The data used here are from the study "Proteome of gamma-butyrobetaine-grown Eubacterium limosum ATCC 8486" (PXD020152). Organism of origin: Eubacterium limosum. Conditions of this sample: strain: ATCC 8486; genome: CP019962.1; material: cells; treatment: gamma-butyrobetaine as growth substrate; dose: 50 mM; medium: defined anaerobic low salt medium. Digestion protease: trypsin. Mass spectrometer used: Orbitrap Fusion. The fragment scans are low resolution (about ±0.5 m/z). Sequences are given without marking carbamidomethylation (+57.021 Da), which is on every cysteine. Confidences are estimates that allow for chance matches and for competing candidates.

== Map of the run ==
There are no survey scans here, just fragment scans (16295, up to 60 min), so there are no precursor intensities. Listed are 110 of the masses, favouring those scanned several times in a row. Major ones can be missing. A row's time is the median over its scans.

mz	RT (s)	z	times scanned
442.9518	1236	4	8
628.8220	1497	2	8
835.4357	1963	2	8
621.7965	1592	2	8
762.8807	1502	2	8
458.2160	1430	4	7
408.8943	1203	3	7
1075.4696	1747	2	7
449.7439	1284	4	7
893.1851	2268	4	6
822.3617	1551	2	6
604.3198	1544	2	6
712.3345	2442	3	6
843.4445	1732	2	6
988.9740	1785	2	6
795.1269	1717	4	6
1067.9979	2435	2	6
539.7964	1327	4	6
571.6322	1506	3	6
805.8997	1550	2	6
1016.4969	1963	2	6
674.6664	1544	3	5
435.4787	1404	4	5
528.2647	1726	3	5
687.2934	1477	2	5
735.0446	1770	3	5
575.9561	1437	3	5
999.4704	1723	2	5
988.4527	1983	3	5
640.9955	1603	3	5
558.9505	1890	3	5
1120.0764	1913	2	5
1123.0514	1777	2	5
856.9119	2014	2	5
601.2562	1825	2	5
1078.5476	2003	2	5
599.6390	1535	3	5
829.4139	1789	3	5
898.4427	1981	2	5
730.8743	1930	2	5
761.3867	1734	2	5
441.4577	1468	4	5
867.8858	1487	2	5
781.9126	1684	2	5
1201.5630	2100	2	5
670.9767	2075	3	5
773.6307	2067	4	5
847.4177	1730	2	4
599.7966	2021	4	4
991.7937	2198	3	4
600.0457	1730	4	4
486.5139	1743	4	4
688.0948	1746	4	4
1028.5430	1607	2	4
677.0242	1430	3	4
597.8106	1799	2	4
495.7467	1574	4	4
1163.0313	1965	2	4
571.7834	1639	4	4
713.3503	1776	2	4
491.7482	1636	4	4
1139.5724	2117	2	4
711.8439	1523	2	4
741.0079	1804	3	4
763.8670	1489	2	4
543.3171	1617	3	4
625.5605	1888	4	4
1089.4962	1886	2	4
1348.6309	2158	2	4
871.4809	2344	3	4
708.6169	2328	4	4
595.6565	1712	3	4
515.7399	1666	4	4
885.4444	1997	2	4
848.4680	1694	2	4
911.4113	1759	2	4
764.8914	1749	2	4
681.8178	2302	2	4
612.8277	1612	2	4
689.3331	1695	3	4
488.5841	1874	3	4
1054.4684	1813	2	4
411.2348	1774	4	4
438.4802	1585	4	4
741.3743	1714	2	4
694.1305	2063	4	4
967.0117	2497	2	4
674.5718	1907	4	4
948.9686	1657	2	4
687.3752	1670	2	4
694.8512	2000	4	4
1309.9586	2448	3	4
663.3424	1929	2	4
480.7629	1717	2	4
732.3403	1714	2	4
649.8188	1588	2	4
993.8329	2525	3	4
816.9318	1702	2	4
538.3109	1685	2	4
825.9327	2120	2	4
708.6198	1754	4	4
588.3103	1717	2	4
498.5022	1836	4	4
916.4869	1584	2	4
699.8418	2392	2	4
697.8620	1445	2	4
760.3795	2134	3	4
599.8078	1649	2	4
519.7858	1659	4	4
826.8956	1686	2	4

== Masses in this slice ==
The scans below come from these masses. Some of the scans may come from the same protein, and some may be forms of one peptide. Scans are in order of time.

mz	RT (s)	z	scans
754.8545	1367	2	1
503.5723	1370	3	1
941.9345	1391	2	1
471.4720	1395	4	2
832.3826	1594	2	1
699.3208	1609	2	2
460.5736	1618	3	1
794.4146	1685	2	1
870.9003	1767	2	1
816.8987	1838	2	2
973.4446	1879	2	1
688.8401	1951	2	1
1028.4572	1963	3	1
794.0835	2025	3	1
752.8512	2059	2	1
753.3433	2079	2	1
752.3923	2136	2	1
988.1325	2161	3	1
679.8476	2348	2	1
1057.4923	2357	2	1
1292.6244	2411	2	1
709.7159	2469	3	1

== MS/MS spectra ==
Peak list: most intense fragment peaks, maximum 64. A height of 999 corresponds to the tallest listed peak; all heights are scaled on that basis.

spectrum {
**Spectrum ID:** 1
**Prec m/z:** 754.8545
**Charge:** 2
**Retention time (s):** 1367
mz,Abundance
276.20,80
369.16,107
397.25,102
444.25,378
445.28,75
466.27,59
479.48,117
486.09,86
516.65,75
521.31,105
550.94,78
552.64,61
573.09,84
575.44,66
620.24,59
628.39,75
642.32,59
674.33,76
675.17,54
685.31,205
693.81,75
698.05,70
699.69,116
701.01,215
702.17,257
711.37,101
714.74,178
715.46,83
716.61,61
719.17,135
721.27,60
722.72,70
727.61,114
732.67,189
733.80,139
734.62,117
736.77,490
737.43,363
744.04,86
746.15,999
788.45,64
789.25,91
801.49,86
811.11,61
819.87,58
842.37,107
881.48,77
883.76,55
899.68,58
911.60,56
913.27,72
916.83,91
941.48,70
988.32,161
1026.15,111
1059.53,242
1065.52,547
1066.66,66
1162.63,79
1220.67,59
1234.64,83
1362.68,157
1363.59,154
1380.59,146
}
Annotation:
- 276.20: y2
- 521.31: y5
- 721.27: y7
- 881.48: y8
- 1065.52: y10
- 444.25: b4
- 628.39: b6
- 788.45: b7
- 1059.53: b10
- 1362.68: b13
- 1162.63: y11-H2O
- 1220.67: y12-NH3
- 746.15: prec-H2O++
- 445.28: b4 isotope
- 1066.66: y10 isotope
- 1363.59: b13 isotope
Proposed sequence: RDGDIACSIASSEK, probability 0.99

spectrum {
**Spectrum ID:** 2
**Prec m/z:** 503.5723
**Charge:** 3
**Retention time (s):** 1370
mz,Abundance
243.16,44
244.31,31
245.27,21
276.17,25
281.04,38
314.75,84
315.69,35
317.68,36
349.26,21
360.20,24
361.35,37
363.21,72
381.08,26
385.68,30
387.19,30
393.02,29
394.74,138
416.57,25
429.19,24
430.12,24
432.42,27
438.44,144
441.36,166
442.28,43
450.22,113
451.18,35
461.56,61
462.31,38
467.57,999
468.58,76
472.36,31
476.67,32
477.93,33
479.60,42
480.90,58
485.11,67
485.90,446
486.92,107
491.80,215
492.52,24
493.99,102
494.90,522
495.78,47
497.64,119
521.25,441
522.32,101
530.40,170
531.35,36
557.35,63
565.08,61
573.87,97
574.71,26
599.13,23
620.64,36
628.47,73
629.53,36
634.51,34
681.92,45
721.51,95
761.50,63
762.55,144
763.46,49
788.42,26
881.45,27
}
Same neutral mass as scan 1, at another charge and at about the same time. Recurring here: that scan's b6, b7, y2, y5, y7 and y8.
Annotation:
- 276.17: y2
- 363.21: y3
- 450.22: y4
- 521.25: y5
- 634.51: y6
- 721.51: y7
- 361.35: y7++
- 881.45: y8
- 441.36: y8++
- 557.35: b5
- 628.47: b6
- 314.75: b6++
- 788.42: b7
- 394.74: b7++
- 438.44: b8++
- 494.90: b9++
- 530.40: b10++
- 573.87: b11++
- 485.90: b9-H2O++
- 497.64: prec-H2O+++
- 451.18: y4 isotope
- 522.32: y5 isotope
- 629.53: b6 isotope
Proposed sequence: RDGDIACSIASSEK, probability 0.99

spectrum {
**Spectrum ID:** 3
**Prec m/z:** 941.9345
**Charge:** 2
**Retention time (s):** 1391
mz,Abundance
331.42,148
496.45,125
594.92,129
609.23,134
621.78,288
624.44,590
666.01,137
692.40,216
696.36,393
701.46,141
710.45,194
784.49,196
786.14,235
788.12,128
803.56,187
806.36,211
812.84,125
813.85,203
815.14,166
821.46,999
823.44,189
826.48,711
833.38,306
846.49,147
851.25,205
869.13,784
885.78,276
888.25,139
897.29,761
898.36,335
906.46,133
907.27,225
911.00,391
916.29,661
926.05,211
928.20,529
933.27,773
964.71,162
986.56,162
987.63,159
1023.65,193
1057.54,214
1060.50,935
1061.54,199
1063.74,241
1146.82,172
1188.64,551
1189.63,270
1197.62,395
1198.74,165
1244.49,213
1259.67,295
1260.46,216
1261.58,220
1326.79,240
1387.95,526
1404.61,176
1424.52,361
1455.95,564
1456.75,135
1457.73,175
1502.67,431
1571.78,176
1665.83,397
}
Annotation:
- 496.45: y4
- 624.44: y5
- 826.48: y7
- 1060.50: y9
- 1197.62: y10
- 1326.79: y11
- 786.14: y13++
- 821.46: y14++
- 885.78: y15++
- 823.44: b7
- 986.56: b8
- 1057.54: b9
- 1188.64: b10
- 594.92: b10++
- 1259.67: b11
- 1502.67: b13
- 1665.83: b14
- 833.38: b14++
- 869.13: b15++
- 806.36: b7-NH3
- 933.27: prec-H2O++
- 1061.54: y9 isotope
- 1189.63: b10 isotope
- 1198.74: y10 isotope
Proposed sequence: LKADEEHYAMAQDYAK, probability 0.99

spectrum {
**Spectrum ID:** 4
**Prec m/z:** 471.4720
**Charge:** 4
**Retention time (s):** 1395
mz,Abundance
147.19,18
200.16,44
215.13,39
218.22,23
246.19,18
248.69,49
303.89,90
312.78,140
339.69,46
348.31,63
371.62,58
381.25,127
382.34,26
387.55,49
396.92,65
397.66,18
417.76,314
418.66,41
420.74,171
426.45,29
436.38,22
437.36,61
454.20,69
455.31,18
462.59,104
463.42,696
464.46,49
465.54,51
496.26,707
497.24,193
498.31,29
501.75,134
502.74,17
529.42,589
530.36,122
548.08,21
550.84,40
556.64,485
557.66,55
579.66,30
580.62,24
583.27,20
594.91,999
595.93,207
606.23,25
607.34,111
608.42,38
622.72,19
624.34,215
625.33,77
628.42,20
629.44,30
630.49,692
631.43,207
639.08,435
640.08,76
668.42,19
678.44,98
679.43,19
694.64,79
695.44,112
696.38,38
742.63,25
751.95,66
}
Same neutral mass as scan 3, at another charge and at about the same time. Shared peaks include scan 3's b10++, y4 and y5.
Annotation:
- 147.19: y1
- 218.22: y2
- 381.25: y3
- 496.26: y4
- 248.69: y4++
- 624.34: y5
- 312.78: y5++
- 695.44: y6
- 529.42: b9++
- 594.91: b10++
- 630.49: b11++
- 420.74: b11+++
- 463.42: b12+++
- 751.95: b13++
- 501.75: b13+++
- 200.16: y2-H2O
- 607.34: y5-NH3
- 382.34: y3 isotope
- 497.24: y4 isotope
- 608.42: y5-NH3 isotope
- 625.33: y5 isotope
- 696.38: y6 isotope
Proposed sequence: LKADEEHYAMAQDYAK, probability 0.99

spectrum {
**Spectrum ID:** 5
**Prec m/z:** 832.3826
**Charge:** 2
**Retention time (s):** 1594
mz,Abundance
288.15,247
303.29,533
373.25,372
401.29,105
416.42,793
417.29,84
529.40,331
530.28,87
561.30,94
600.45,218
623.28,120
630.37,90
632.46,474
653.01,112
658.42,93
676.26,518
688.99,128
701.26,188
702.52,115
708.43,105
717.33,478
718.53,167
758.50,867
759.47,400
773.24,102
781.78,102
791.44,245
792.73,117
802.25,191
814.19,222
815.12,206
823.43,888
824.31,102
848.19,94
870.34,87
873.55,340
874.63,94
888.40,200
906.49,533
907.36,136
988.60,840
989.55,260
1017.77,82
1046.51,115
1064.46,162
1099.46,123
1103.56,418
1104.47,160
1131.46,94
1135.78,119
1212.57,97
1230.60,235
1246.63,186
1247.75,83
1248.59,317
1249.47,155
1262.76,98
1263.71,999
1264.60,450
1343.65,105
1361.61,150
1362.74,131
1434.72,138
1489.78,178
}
Annotation: none
Proposed sequence: no reliable match

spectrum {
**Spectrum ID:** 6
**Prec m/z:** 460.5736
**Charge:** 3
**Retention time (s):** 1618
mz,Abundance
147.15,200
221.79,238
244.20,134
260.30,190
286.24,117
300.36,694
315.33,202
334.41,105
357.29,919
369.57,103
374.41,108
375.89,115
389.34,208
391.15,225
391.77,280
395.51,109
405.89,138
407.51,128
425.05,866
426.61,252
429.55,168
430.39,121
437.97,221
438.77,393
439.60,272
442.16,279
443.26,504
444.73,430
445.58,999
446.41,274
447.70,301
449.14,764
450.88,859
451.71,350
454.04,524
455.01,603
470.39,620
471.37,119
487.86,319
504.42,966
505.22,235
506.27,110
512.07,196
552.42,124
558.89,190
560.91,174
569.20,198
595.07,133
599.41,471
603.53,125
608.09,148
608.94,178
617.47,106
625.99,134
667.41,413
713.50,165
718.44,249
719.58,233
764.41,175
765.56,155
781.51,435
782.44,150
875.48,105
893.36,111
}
Annotation:
- 147.15: y1
- 260.30: y2
- 389.34: y3
- 504.42: y4
- 667.41: y5
- 334.41: y5++
- 781.51: y6
- 569.20: y9++
- 244.20: b2
- 470.39: b4
- 599.41: b5
- 300.36: b5++
- 713.50: b6
- 438.77: b7++
- 560.91: b9++
- 764.41: y6-NH3
- 357.29: b3 or b6++
- 617.47: b10++ or y10-H2O++
- 471.37: b4 isotope
- 505.22: y4 isotope
- 782.44: y6 isotope
Proposed sequence: KDLLENYDEIK, probability 0.99

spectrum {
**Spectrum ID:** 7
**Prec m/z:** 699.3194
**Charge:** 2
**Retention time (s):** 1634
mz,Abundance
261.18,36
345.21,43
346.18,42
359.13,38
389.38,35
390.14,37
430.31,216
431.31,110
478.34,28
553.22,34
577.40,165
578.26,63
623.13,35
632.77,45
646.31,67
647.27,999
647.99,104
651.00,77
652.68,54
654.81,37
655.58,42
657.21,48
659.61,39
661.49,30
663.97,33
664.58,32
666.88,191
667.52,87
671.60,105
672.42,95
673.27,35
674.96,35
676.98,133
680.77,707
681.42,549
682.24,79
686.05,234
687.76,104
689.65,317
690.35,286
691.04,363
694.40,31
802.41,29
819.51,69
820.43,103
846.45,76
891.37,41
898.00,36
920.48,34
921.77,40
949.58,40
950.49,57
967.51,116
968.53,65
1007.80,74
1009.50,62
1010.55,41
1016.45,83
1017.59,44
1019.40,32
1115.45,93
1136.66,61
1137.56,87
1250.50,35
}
Annotation:
- 430.31: y4
- 577.40: y5
- 819.51: y7
- 920.48: y8
- 1136.66: y10
- 261.18: b2
- 390.14: b3
- 578.26: b5
- 820.43: b7
- 967.51: b8
- 1250.50: b11
- 949.58: b8-H2O
- 689.65: prec-H2O++
- 968.53: b8 isotope
Proposed sequence: MEESTELFPGEK via the M+1 peak, probability 0.99

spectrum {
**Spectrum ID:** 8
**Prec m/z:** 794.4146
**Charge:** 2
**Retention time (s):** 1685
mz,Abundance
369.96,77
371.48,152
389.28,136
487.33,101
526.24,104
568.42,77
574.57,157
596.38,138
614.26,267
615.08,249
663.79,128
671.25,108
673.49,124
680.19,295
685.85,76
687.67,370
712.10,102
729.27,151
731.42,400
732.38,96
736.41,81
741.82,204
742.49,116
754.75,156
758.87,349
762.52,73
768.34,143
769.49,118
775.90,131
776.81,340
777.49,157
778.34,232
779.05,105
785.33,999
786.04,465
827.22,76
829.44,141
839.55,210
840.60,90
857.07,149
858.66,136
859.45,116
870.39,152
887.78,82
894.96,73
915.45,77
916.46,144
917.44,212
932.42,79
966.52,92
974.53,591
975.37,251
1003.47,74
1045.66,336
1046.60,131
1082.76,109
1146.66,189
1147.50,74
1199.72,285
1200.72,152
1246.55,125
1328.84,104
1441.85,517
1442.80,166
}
Annotation:
- 389.28: y3
- 731.42: y6
- 917.44: y8
- 974.53: y9
- 1045.66: y10
- 1146.66: y11
- 687.67: y13++
- 614.26: b6
- 671.25: b7
- 1199.72: b12
- 1328.84: b13
- 1441.85: b14
- 526.24: b5-NH3
- 596.38: b6-H2O
- 839.55: b9-H2O
- 785.33: prec-H2O++
- 732.38: y6 isotope
- 840.60: b9-H2O isotope
- 975.37: y9 isotope
- 1046.60: y10 isotope
- 1147.50: y11 isotope
- 1200.72: b12 isotope
- 1442.80: b14 isotope
Proposed sequence: DVVQTAGSVDNIEIK, probability 0.99

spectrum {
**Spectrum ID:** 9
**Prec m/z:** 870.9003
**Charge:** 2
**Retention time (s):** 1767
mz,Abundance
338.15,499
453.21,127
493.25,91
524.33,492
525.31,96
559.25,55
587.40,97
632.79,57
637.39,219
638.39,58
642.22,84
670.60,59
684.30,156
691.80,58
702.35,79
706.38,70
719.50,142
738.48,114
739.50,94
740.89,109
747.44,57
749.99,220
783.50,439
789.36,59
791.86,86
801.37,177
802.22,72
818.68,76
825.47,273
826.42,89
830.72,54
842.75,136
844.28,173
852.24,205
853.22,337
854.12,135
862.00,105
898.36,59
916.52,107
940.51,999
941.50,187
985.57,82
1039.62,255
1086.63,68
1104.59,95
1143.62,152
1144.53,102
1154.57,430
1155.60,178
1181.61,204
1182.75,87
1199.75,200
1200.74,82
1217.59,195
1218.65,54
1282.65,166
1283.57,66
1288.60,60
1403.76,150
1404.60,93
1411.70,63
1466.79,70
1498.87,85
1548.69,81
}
Annotation:
- 338.15: y2
- 453.21: y3
- 524.33: y4
- 637.39: y5
- 738.48: y6
- 825.47: y7
- 940.51: y8
- 1039.62: y9
- 1154.57: y10
- 1282.65: y11
- 1411.70: y12
- 706.38: y12++
- 749.99: y13++
- 587.40: b5
- 702.35: b6
- 801.37: b7
- 916.52: b8
- 1104.59: b10
- 1217.59: b11
- 1288.60: b12
- 1403.76: b13
- 632.79: y11-H2O++
- 740.89: y13-H2O++
- 684.30: b6-H2O
- 783.50: b7-H2O
- 898.36: b8-H2O
- 1086.63: b10-H2O
- 1548.69: b14-H2O
- 559.25: a5
- 862.00: prec-H2O++
- 525.31: y4 isotope
- 638.39: y5 isotope
- 802.22: b7 isotope
- 826.42: y7 isotope
- 941.50: y8 isotope
- 1155.60: y10 isotope
- 1218.65: b11 isotope
- 1283.57: y11 isotope
- 1404.60: b13 isotope
Proposed sequence: EISEQDVDSTIADYR, probability 0.99

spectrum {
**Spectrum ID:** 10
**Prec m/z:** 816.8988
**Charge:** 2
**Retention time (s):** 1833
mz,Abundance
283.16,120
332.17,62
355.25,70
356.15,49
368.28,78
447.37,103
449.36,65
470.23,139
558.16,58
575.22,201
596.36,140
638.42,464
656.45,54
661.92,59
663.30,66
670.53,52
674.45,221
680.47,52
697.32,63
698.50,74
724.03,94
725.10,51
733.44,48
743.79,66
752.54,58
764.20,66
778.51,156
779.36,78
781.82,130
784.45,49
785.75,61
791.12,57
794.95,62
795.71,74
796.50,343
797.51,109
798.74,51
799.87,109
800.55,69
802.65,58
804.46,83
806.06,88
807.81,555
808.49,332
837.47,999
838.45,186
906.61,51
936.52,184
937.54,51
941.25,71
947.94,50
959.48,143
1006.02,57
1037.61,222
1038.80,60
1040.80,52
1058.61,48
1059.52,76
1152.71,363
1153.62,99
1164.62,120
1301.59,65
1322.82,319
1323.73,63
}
Annotation:
- 332.17: y3
- 447.37: y4
- 575.22: y5
- 674.45: y6
- 837.47: y7
- 936.52: y8
- 1037.61: y9
- 1152.71: y10
- 1322.82: y12
- 661.92: y12++
- 368.28: b3
- 596.36: b5
- 697.32: b6
- 796.50: b7
- 959.48: b8
- 1058.61: b9
- 1301.59: b11
- 656.45: y6-H2O
- 778.51: b7-H2O
- 283.16: a2
- 807.81: prec-H2O++
- 779.36: b7-H2O isotope
- 797.51: b7 isotope
- 838.45: y7 isotope
- 937.54: y8 isotope
- 1038.80: y9 isotope
- 1153.62: y10 isotope
- 1323.73: y12 isotope
Proposed sequence: FYGLDTVYVQDGQK, probability 0.99

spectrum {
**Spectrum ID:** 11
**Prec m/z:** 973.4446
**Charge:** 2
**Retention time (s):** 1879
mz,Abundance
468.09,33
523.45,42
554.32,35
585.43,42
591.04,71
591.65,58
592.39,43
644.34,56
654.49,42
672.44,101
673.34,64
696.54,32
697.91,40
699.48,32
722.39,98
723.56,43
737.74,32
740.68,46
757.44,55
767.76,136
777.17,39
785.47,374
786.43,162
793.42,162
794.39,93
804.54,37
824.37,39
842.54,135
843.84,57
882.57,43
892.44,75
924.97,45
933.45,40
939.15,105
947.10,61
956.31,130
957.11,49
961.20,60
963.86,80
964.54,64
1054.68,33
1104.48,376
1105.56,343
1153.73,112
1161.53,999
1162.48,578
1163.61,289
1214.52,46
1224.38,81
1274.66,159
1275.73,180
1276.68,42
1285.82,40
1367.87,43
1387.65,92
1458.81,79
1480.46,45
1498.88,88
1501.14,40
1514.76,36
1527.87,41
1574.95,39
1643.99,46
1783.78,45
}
Annotation:
- 722.39: y6
- 793.42: y7
- 892.44: y8
- 1104.48: y10
- 1161.53: y11
- 1274.66: y12
- 1387.65: y13
- 1458.81: y14
- 672.44: b7
- 785.47: b8
- 842.54: b9
- 1054.68: b11
- 1153.73: b12
- 1224.38: b13
- 1527.87: b16
- 1783.78: y17-H2O
- 654.49: b7-H2O
- 824.37: b9-H2O
- 644.34: a7
- 757.44: a8
- 964.54: prec-H2O++
- 723.56: y6 isotope
- 786.43: b8 isotope
- 794.39: y7 isotope
- 1162.48: y11 isotope
Proposed sequence: SGEVDALLGPDVAMGDDER, probability 0.99

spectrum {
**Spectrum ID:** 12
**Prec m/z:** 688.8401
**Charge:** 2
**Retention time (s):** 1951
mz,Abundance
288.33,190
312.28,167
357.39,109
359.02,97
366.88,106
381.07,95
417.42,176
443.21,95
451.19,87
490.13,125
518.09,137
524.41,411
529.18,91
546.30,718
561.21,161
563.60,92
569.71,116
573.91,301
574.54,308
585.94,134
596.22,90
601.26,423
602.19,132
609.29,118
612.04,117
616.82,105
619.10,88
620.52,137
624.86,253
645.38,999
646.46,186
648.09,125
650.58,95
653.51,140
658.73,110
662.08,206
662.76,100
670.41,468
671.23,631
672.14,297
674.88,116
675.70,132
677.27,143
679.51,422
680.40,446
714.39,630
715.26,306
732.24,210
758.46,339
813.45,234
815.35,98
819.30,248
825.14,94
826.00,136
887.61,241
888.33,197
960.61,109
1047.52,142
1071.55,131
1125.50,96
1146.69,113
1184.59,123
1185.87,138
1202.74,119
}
Annotation:
- 288.33: y2
- 417.42: y3
- 546.30: y4
- 645.38: y5
- 758.46: y6
- 887.61: y7
- 1047.52: y8
- 524.41: y8++
- 1146.69: y9
- 573.91: y9++
- 490.13: b4
- 619.10: b5
- 732.24: b6
- 960.61: b8
- 1202.74: b10
- 312.28: b3-H2O
- 601.26: b5-H2O
- 714.39: b6-H2O
- 813.45: b7-H2O
- 1071.55: b9-H2O
- 1184.59: b10-H2O
- 679.51: prec-H2O++
- 602.19: b5-H2O isotope
- 646.46: y5 isotope
- 715.26: b6-H2O isotope
Proposed sequence: ETVCEIVEEIR, probability 0.99

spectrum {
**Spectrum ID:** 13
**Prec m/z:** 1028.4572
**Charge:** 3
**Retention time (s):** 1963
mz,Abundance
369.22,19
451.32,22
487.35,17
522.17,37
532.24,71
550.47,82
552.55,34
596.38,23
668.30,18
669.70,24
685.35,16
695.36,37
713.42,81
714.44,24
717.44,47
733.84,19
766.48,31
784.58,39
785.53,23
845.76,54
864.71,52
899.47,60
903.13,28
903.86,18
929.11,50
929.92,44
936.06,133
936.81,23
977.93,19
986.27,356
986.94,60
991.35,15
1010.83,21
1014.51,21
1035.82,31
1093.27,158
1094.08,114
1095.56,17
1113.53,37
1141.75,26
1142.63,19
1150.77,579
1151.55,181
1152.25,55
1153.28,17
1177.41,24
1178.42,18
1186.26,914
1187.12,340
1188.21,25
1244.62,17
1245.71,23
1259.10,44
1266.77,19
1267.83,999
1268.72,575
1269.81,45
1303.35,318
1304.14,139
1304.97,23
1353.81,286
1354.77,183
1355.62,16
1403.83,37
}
Annotation:
- 717.44: y7
- 552.55: y10++
- 864.71: y15++
- 929.11: y16++
- 986.27: y17++
- 1035.82: y18++
- 1093.27: y19++
- 1150.77: y20++
- 1186.26: y21++
- 1267.83: y22++
- 1303.35: y23++
- 1353.81: y24++
- 936.06: y25+++
- 550.47: b5
- 713.42: b6
- 784.58: b7
- 899.47: b8
- 1014.51: b9
- 1113.53: b10
- 532.24: b5-H2O
- 695.36: b6-H2O
- 766.48: b7-H2O
- 451.32: a4
- 714.44: b6 isotope
- 785.53: b7 isotope
Proposed sequence: YDVTAYADDVNENFEAYEEKPVSMAGR, probability 0.99

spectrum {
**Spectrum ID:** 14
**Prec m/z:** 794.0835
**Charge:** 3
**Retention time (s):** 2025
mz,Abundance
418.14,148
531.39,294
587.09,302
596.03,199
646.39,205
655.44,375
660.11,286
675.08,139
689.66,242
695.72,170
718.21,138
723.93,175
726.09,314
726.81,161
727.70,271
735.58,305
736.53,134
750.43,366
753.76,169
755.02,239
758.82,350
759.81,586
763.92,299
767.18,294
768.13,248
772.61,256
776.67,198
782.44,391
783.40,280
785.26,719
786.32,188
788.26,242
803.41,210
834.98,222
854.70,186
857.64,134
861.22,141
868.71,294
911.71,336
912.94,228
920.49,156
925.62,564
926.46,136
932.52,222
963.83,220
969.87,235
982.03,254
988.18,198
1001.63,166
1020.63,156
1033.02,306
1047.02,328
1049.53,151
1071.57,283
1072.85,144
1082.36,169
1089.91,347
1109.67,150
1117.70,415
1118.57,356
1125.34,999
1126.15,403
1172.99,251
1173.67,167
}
Annotation:
- 418.14: y4
- 531.39: y5
- 854.70: y8
- 911.71: y9
- 1071.57: y10
- 587.09: y11++
- 655.44: b13++
- 735.58: b14++
- 763.92: b15++
- 925.62: b18++
- 982.03: b19++
- 1047.02: b20++
- 1082.36: b21++
- 1117.70: b22++
- 596.03: b12-H2O++
- 755.02: b15-H2O++
Proposed sequence: HQPDLVVGTGGFTCGPLLLEAAK, probability 0.99

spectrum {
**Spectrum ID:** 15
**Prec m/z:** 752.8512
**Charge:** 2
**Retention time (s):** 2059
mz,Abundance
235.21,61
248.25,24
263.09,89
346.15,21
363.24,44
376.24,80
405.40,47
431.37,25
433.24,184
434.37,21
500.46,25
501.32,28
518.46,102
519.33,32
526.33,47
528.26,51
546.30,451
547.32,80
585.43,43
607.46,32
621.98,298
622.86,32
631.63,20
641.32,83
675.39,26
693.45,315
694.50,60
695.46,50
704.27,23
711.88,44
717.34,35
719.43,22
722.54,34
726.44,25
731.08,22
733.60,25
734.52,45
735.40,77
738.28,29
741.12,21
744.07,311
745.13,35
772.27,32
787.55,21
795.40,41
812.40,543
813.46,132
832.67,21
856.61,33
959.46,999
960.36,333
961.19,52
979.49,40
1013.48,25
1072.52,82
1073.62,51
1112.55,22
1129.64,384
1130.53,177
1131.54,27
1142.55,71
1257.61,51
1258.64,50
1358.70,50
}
Annotation:
- 248.25: y2
- 363.24: y3
- 526.33: y4
- 641.32: y5
- 812.40: y7
- 959.46: y8
- 1072.52: y9
- 1129.64: y10
- 621.98: y11++
- 263.09: b2
- 376.24: b3
- 433.24: b4
- 546.30: b5
- 693.45: b6
- 979.49: b9
- 1142.55: b10
- 1257.61: b11
- 1358.70: b12
- 346.15: y3-NH3
- 738.28: y6-NH3
- 795.40: y7-NH3
- 1112.55: y10-NH3
- 675.39: b6-H2O
- 235.21: a2
- 405.40: a4
- 518.46: a5
- 744.07: prec-H2O++
- 434.37: b4 isotope
- 547.32: b5 isotope
- 694.50: b6 isotope
- 813.46: y7 isotope
- 960.36: y8 isotope
- 1073.62: y9 isotope
- 1130.53: y10 isotope
- 1258.64: b11 isotope
Proposed sequence: DFIGIFGNDYDTK, probability 0.99

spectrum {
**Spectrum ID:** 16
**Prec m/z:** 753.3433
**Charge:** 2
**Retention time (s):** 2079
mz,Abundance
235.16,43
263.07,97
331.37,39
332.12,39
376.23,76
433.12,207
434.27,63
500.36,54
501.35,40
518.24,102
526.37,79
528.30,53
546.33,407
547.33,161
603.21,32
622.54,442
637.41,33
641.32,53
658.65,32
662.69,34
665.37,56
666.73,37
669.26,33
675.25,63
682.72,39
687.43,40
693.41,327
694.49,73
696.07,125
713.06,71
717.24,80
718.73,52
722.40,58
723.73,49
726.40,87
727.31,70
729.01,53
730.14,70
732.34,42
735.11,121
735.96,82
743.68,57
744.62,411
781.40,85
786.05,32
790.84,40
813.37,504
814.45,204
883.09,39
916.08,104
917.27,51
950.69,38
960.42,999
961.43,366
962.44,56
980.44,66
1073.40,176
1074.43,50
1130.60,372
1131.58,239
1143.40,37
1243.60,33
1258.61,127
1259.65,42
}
Compared with scan 15, the neutral mass is about 0.98 Da heavier. Recurring here: that scan's b2, b3, b4, b5, b6, y4 and y5.
Annotation:
- 526.37: y4
- 641.32: y5
- 813.37: y7
- 960.42: y8
- 1073.40: y9
- 1130.60: y10
- 1243.60: y11
- 622.54: y11++
- 696.07: y12++
- 263.07: b2
- 376.23: b3
- 433.12: b4
- 546.33: b5
- 693.41: b6
- 980.44: b9
- 1143.40: b10
- 1258.61: b11
- 528.30: b5-H2O
- 732.34: b7-H2O
- 235.16: a2
- 518.24: a5
- 665.37: a6
- 722.40: a7
- 744.62: prec-H2O++
- 434.27: b4 isotope
- 547.33: b5 isotope
- 694.49: b6 isotope
- 814.45: y7 isotope
- 961.43: y8 isotope
- 1074.43: y9 isotope
- 1131.58: y10 isotope
- 1259.65: b11 isotope
Proposed sequence: DFIGIFGN[+0.9840]DYDTK, probability 0.98

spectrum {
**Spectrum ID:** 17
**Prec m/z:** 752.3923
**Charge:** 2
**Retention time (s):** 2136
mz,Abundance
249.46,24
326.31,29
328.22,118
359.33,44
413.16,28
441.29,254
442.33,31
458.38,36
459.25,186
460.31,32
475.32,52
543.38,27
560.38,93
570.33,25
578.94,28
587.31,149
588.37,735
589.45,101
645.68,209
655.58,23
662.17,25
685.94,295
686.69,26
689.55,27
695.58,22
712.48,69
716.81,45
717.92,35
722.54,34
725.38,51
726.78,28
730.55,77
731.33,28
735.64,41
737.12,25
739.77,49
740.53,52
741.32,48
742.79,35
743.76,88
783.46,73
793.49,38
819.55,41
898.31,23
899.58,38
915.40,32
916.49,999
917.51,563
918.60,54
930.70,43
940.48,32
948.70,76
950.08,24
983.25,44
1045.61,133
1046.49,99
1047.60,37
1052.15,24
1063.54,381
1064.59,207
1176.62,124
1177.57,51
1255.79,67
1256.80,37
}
Annotation:
- 459.25: y4
- 587.31: y5
- 819.55: y7
- 916.49: y8
- 1063.54: y9
- 1176.62: y10
- 645.68: y11++
- 328.22: b3
- 441.29: b4
- 588.37: b5
- 1045.61: b9
- 1255.79: b11
- 560.38: a5
- 685.94: b12++ or y12-H2O++
- 442.33: b4 isotope
- 460.31: y4 isotope
- 589.45: b5 isotope
- 1064.59: y9 isotope
- 1177.57: y10 isotope
- 1256.80: b11 isotope
Proposed sequence: DVILFPTMKPLDD, probability 0.99

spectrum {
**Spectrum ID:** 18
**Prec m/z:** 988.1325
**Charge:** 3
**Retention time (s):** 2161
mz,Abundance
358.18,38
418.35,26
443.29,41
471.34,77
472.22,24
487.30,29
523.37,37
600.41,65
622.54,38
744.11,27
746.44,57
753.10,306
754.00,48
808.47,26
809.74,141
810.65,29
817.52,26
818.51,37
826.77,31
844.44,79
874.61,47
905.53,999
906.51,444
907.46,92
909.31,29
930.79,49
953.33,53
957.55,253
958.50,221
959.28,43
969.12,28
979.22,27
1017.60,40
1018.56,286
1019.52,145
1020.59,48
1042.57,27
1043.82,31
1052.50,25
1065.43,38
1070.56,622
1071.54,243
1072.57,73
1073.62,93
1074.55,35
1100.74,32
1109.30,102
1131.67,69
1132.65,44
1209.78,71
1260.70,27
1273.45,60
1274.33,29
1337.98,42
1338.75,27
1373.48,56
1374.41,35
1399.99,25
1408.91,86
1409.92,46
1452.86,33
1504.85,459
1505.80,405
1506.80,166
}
Annotation:
- 418.35: y4
- 817.52: y8
- 523.37: y10++
- 953.33: b8
- 1073.62: b19++
- 1109.30: b20++
- 1408.91: b26++
- 905.53: y25-H2O+++
Proposed sequence: MVDLVEEHTGVNFDVMTDLAEAQEAAK, probability 0.90

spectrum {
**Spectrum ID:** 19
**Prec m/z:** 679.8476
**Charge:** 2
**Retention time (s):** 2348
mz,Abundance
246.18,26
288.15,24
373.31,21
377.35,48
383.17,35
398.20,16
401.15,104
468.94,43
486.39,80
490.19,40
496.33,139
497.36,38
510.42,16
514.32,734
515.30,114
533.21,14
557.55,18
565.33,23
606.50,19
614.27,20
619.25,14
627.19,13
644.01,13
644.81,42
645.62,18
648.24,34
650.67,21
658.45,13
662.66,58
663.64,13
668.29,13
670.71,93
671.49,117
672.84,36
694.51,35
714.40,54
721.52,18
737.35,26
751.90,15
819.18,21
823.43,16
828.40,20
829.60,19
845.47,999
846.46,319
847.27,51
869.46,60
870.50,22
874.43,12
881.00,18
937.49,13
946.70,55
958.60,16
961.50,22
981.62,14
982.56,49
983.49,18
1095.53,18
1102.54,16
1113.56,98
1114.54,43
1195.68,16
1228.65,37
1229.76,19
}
Annotation:
- 246.18: y2
- 377.35: y3
- 490.19: y4
- 845.47: y7
- 401.15: b4
- 514.32: b5
- 869.46: b8
- 982.56: b9
- 1113.56: b10
- 1228.65: y11-NH3
- 383.17: b4-H2O
- 496.33: b5-H2O
- 373.31: a4
- 486.39: a5
- 670.71: prec-H2O++
- 497.36: b5-H2O isotope
- 515.30: b5 isotope
- 846.46: y7 isotope
- 870.50: b8 isotope
- 983.49: b9 isotope
- 1114.54: b10 isotope
- 1229.76: y11-NH3 isotope
Proposed sequence: ITADIPEELMNL, probability 0.99

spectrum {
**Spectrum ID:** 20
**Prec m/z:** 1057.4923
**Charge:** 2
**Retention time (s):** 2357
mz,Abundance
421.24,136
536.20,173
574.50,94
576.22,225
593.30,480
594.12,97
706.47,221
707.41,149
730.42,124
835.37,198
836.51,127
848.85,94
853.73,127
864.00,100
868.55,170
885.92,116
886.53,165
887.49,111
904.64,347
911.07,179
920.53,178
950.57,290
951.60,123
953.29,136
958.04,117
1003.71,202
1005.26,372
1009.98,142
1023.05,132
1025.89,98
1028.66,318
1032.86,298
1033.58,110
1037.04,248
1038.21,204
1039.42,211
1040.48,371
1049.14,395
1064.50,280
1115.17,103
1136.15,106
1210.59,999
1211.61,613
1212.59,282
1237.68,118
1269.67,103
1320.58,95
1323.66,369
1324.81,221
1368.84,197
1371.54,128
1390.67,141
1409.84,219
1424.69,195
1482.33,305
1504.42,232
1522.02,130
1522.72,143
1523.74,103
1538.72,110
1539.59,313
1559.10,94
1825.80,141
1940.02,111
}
Annotation:
- 421.24: y3
- 536.20: y4
- 593.30: y5
- 706.47: y6
- 835.37: y7
- 950.57: y8
- 1210.59: y10
- 1323.66: y11
- 1424.69: y12
- 1538.72: y14
- 576.22: b5
- 904.64: b9
- 1940.02: b18
- 886.53: b9-H2O
- 1033.58: b10-H2O
- 1390.67: b13-H2O
- 594.12: y5 isotope
- 836.51: y7 isotope
- 887.49: b9-H2O isotope
- 951.60: y8 isotope
- 1211.61: y10 isotope
- 1324.81: y11 isotope
Proposed sequence: FELADGGTIFLDEIGDMDR, probability 0.99

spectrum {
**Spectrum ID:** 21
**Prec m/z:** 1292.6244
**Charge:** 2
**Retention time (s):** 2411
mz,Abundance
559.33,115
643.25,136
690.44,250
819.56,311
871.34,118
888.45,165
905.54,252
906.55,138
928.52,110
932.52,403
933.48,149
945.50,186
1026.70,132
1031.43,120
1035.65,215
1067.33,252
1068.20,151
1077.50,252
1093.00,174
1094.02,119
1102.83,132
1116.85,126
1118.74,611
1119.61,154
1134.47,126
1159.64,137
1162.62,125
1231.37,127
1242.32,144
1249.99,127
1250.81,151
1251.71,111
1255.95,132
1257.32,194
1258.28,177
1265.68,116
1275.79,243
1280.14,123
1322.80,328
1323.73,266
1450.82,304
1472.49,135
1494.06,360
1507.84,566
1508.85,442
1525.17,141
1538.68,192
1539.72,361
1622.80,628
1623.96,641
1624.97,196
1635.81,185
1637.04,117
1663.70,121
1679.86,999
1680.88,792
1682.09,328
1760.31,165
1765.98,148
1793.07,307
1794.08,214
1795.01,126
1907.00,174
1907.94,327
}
Annotation:
- 559.33: y5
- 690.44: y6
- 819.56: y7
- 932.52: y8
- 1118.74: y10
- 1265.68: y11
- 1322.80: y12
- 1450.82: y13
- 1507.84: y14
- 1622.80: y15
- 1679.86: y16
- 1793.07: y17
- 1907.00: y18
- 1035.65: y19++
- 905.54: b8
- 1077.50: b10
- 1134.47: b11
- 1765.98: b17
- 1026.70: y19-H2O++
- 888.45: b8-NH3
- 945.50: b9-NH3
- 1635.81: b16-NH3
- 906.55: b8 isotope
- 933.48: y8 isotope
- 1119.61: y10 isotope
- 1323.73: y12 isotope
- 1508.85: y14 isotope
- 1623.96: y15 isotope
- 1680.88: y16 isotope
- 1794.08: y17 isotope
Proposed sequence: NESAIYNLGN[+0.9840]GQGFSVLEMIEAAR, probability 0.98

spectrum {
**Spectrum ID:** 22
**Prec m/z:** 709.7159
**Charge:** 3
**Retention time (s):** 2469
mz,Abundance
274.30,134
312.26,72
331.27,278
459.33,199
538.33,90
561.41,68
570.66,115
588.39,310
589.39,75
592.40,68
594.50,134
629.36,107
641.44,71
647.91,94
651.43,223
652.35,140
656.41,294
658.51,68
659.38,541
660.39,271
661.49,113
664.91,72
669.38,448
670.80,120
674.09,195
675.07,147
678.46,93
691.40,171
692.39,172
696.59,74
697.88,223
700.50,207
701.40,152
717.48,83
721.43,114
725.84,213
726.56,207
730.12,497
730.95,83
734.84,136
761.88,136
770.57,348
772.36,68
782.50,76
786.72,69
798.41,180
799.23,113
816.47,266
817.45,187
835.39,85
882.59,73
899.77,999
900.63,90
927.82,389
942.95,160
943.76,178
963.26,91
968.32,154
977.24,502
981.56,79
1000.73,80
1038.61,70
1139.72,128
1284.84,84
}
Annotation:
- 274.30: y2
- 331.27: y3
- 459.33: y4
- 588.39: y5
- 659.38: y6
- 772.36: y7
- 656.41: y12++
- 730.12: y13++
- 786.72: y14++
- 899.77: y16++
- 942.95: y17++
- 669.38: b6
- 816.47: b7
- 1139.72: b10
- 570.66: b10++
- 678.46: b12++
- 734.84: b13++
- 770.57: b14++
- 927.82: b17++
- 977.24: b18++
- 312.26: b3-H2O
- 538.33: b5-H2O
- 651.43: b6-H2O
- 798.41: b7-H2O
- 561.41: b10-H2O++
- 589.39: y5 isotope
- 660.39: y6 isotope
- 799.23: b7-H2O isotope
Proposed sequence: ELSPELFPLIESLAEQGVR, probability 0.99

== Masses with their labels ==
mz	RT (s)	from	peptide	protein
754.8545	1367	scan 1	RDGDIACSIASSEK	UDP-glucose 4-epimerase (A0AAC9QT07)
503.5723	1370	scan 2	RDGDIACSIASSEK	UDP-glucose 4-epimerase (A0AAC9QT07)
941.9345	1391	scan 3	LKADEEHYAMAQDYAK	UPF0342 protein B2M23_07760 (A0AAC9QTI2)
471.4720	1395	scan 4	LKADEEHYAMAQDYAK	UPF0342 protein B2M23_07760 (A0AAC9QTI2)
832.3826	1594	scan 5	unlabelled	-
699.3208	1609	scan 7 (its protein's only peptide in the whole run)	MEESTELFPGEK via the M+1 peak	Uncharacterized protein (A0AAC9W322) (rests on one peptide)
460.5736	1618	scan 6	KDLLENYDEIK	lysS
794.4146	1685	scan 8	DVVQTAGSVDNIEIK	rimM
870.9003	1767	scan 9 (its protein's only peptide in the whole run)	EISEQDVDSTIADYR	Ferrous iron transport protein B (A0AAC9QVY9) (rests on one peptide)
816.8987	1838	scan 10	FYGLDTVYVQDGQK	rimM
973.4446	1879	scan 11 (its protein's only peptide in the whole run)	SGEVDALLGPDVAMGDDER	GGDEF domain-containing protein (A0ABT5USU6) (rests on one peptide)
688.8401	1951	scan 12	ETVCEIVEEIR	HAD family hydrolase (A0AAC9QU02)
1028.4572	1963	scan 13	YDVTAYADDVNENFEAYEEKPVSMAGR	lysS
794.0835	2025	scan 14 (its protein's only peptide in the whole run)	HQPDLVVGTGGFTCGPLLLEAAK	murG (rests on one peptide)
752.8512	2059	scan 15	DFIGIFGNDYDTK	UDP-glucose 4-epimerase (A0AAC9QT07)
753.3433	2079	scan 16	DFIGIFGN[+0.9840]DYDTK	UDP-glucose 4-epimerase (A0AAC9QT07)
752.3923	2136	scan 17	DVILFPTMKPLDD	lysS
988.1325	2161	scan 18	MVDLVEEHTGVNFDVMTDLAEAQEAAK	lysS
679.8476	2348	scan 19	ITADIPEELMNL	rimM
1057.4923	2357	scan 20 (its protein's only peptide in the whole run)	FELADGGTIFLDEIGDMDR	HTH-type transcriptional regulatory protein TyrR (A0ABT5UNQ1) (rests on one peptide)
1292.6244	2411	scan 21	NESAIYNLGN[+0.9840]GQGFSVLEMIEAAR	UDP-glucose 4-epimerase (A0AAC9QT07)
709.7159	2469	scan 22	ELSPELFPLIESLAEQGVR	HAD family hydrolase (A0AAC9QU02)

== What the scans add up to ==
- Scans 1, 2, 15, 16 and 21: 3 peptides of UDP-glucose 4-epimerase (B2M23_07310, A0AAC9QT07). These scans cover residues 203-215, 243-266 and 281-294 of its 321 residues.
- Scans 6, 13, 17 and 18: 4 peptides of Lysine--tRNA ligase (lysS, A0AAC9QSX8). These scans cover residues 33-59, 87-97, 312-338 and 476-488 of its 488 residues.
- Scans 8, 10 and 19: 3 peptides of Ribosome maturation factor RimM (rimM, A0AAC9QW06). These scans cover residues 33-46, 121-135 and 160-171 of its 171 residues.
- Scans 12 and 22: 2 peptides of HAD family hydrolase (B2M23_10175, A0AAC9QU02). These scans cover residues 19-37 and 85-95 of its 261 residues.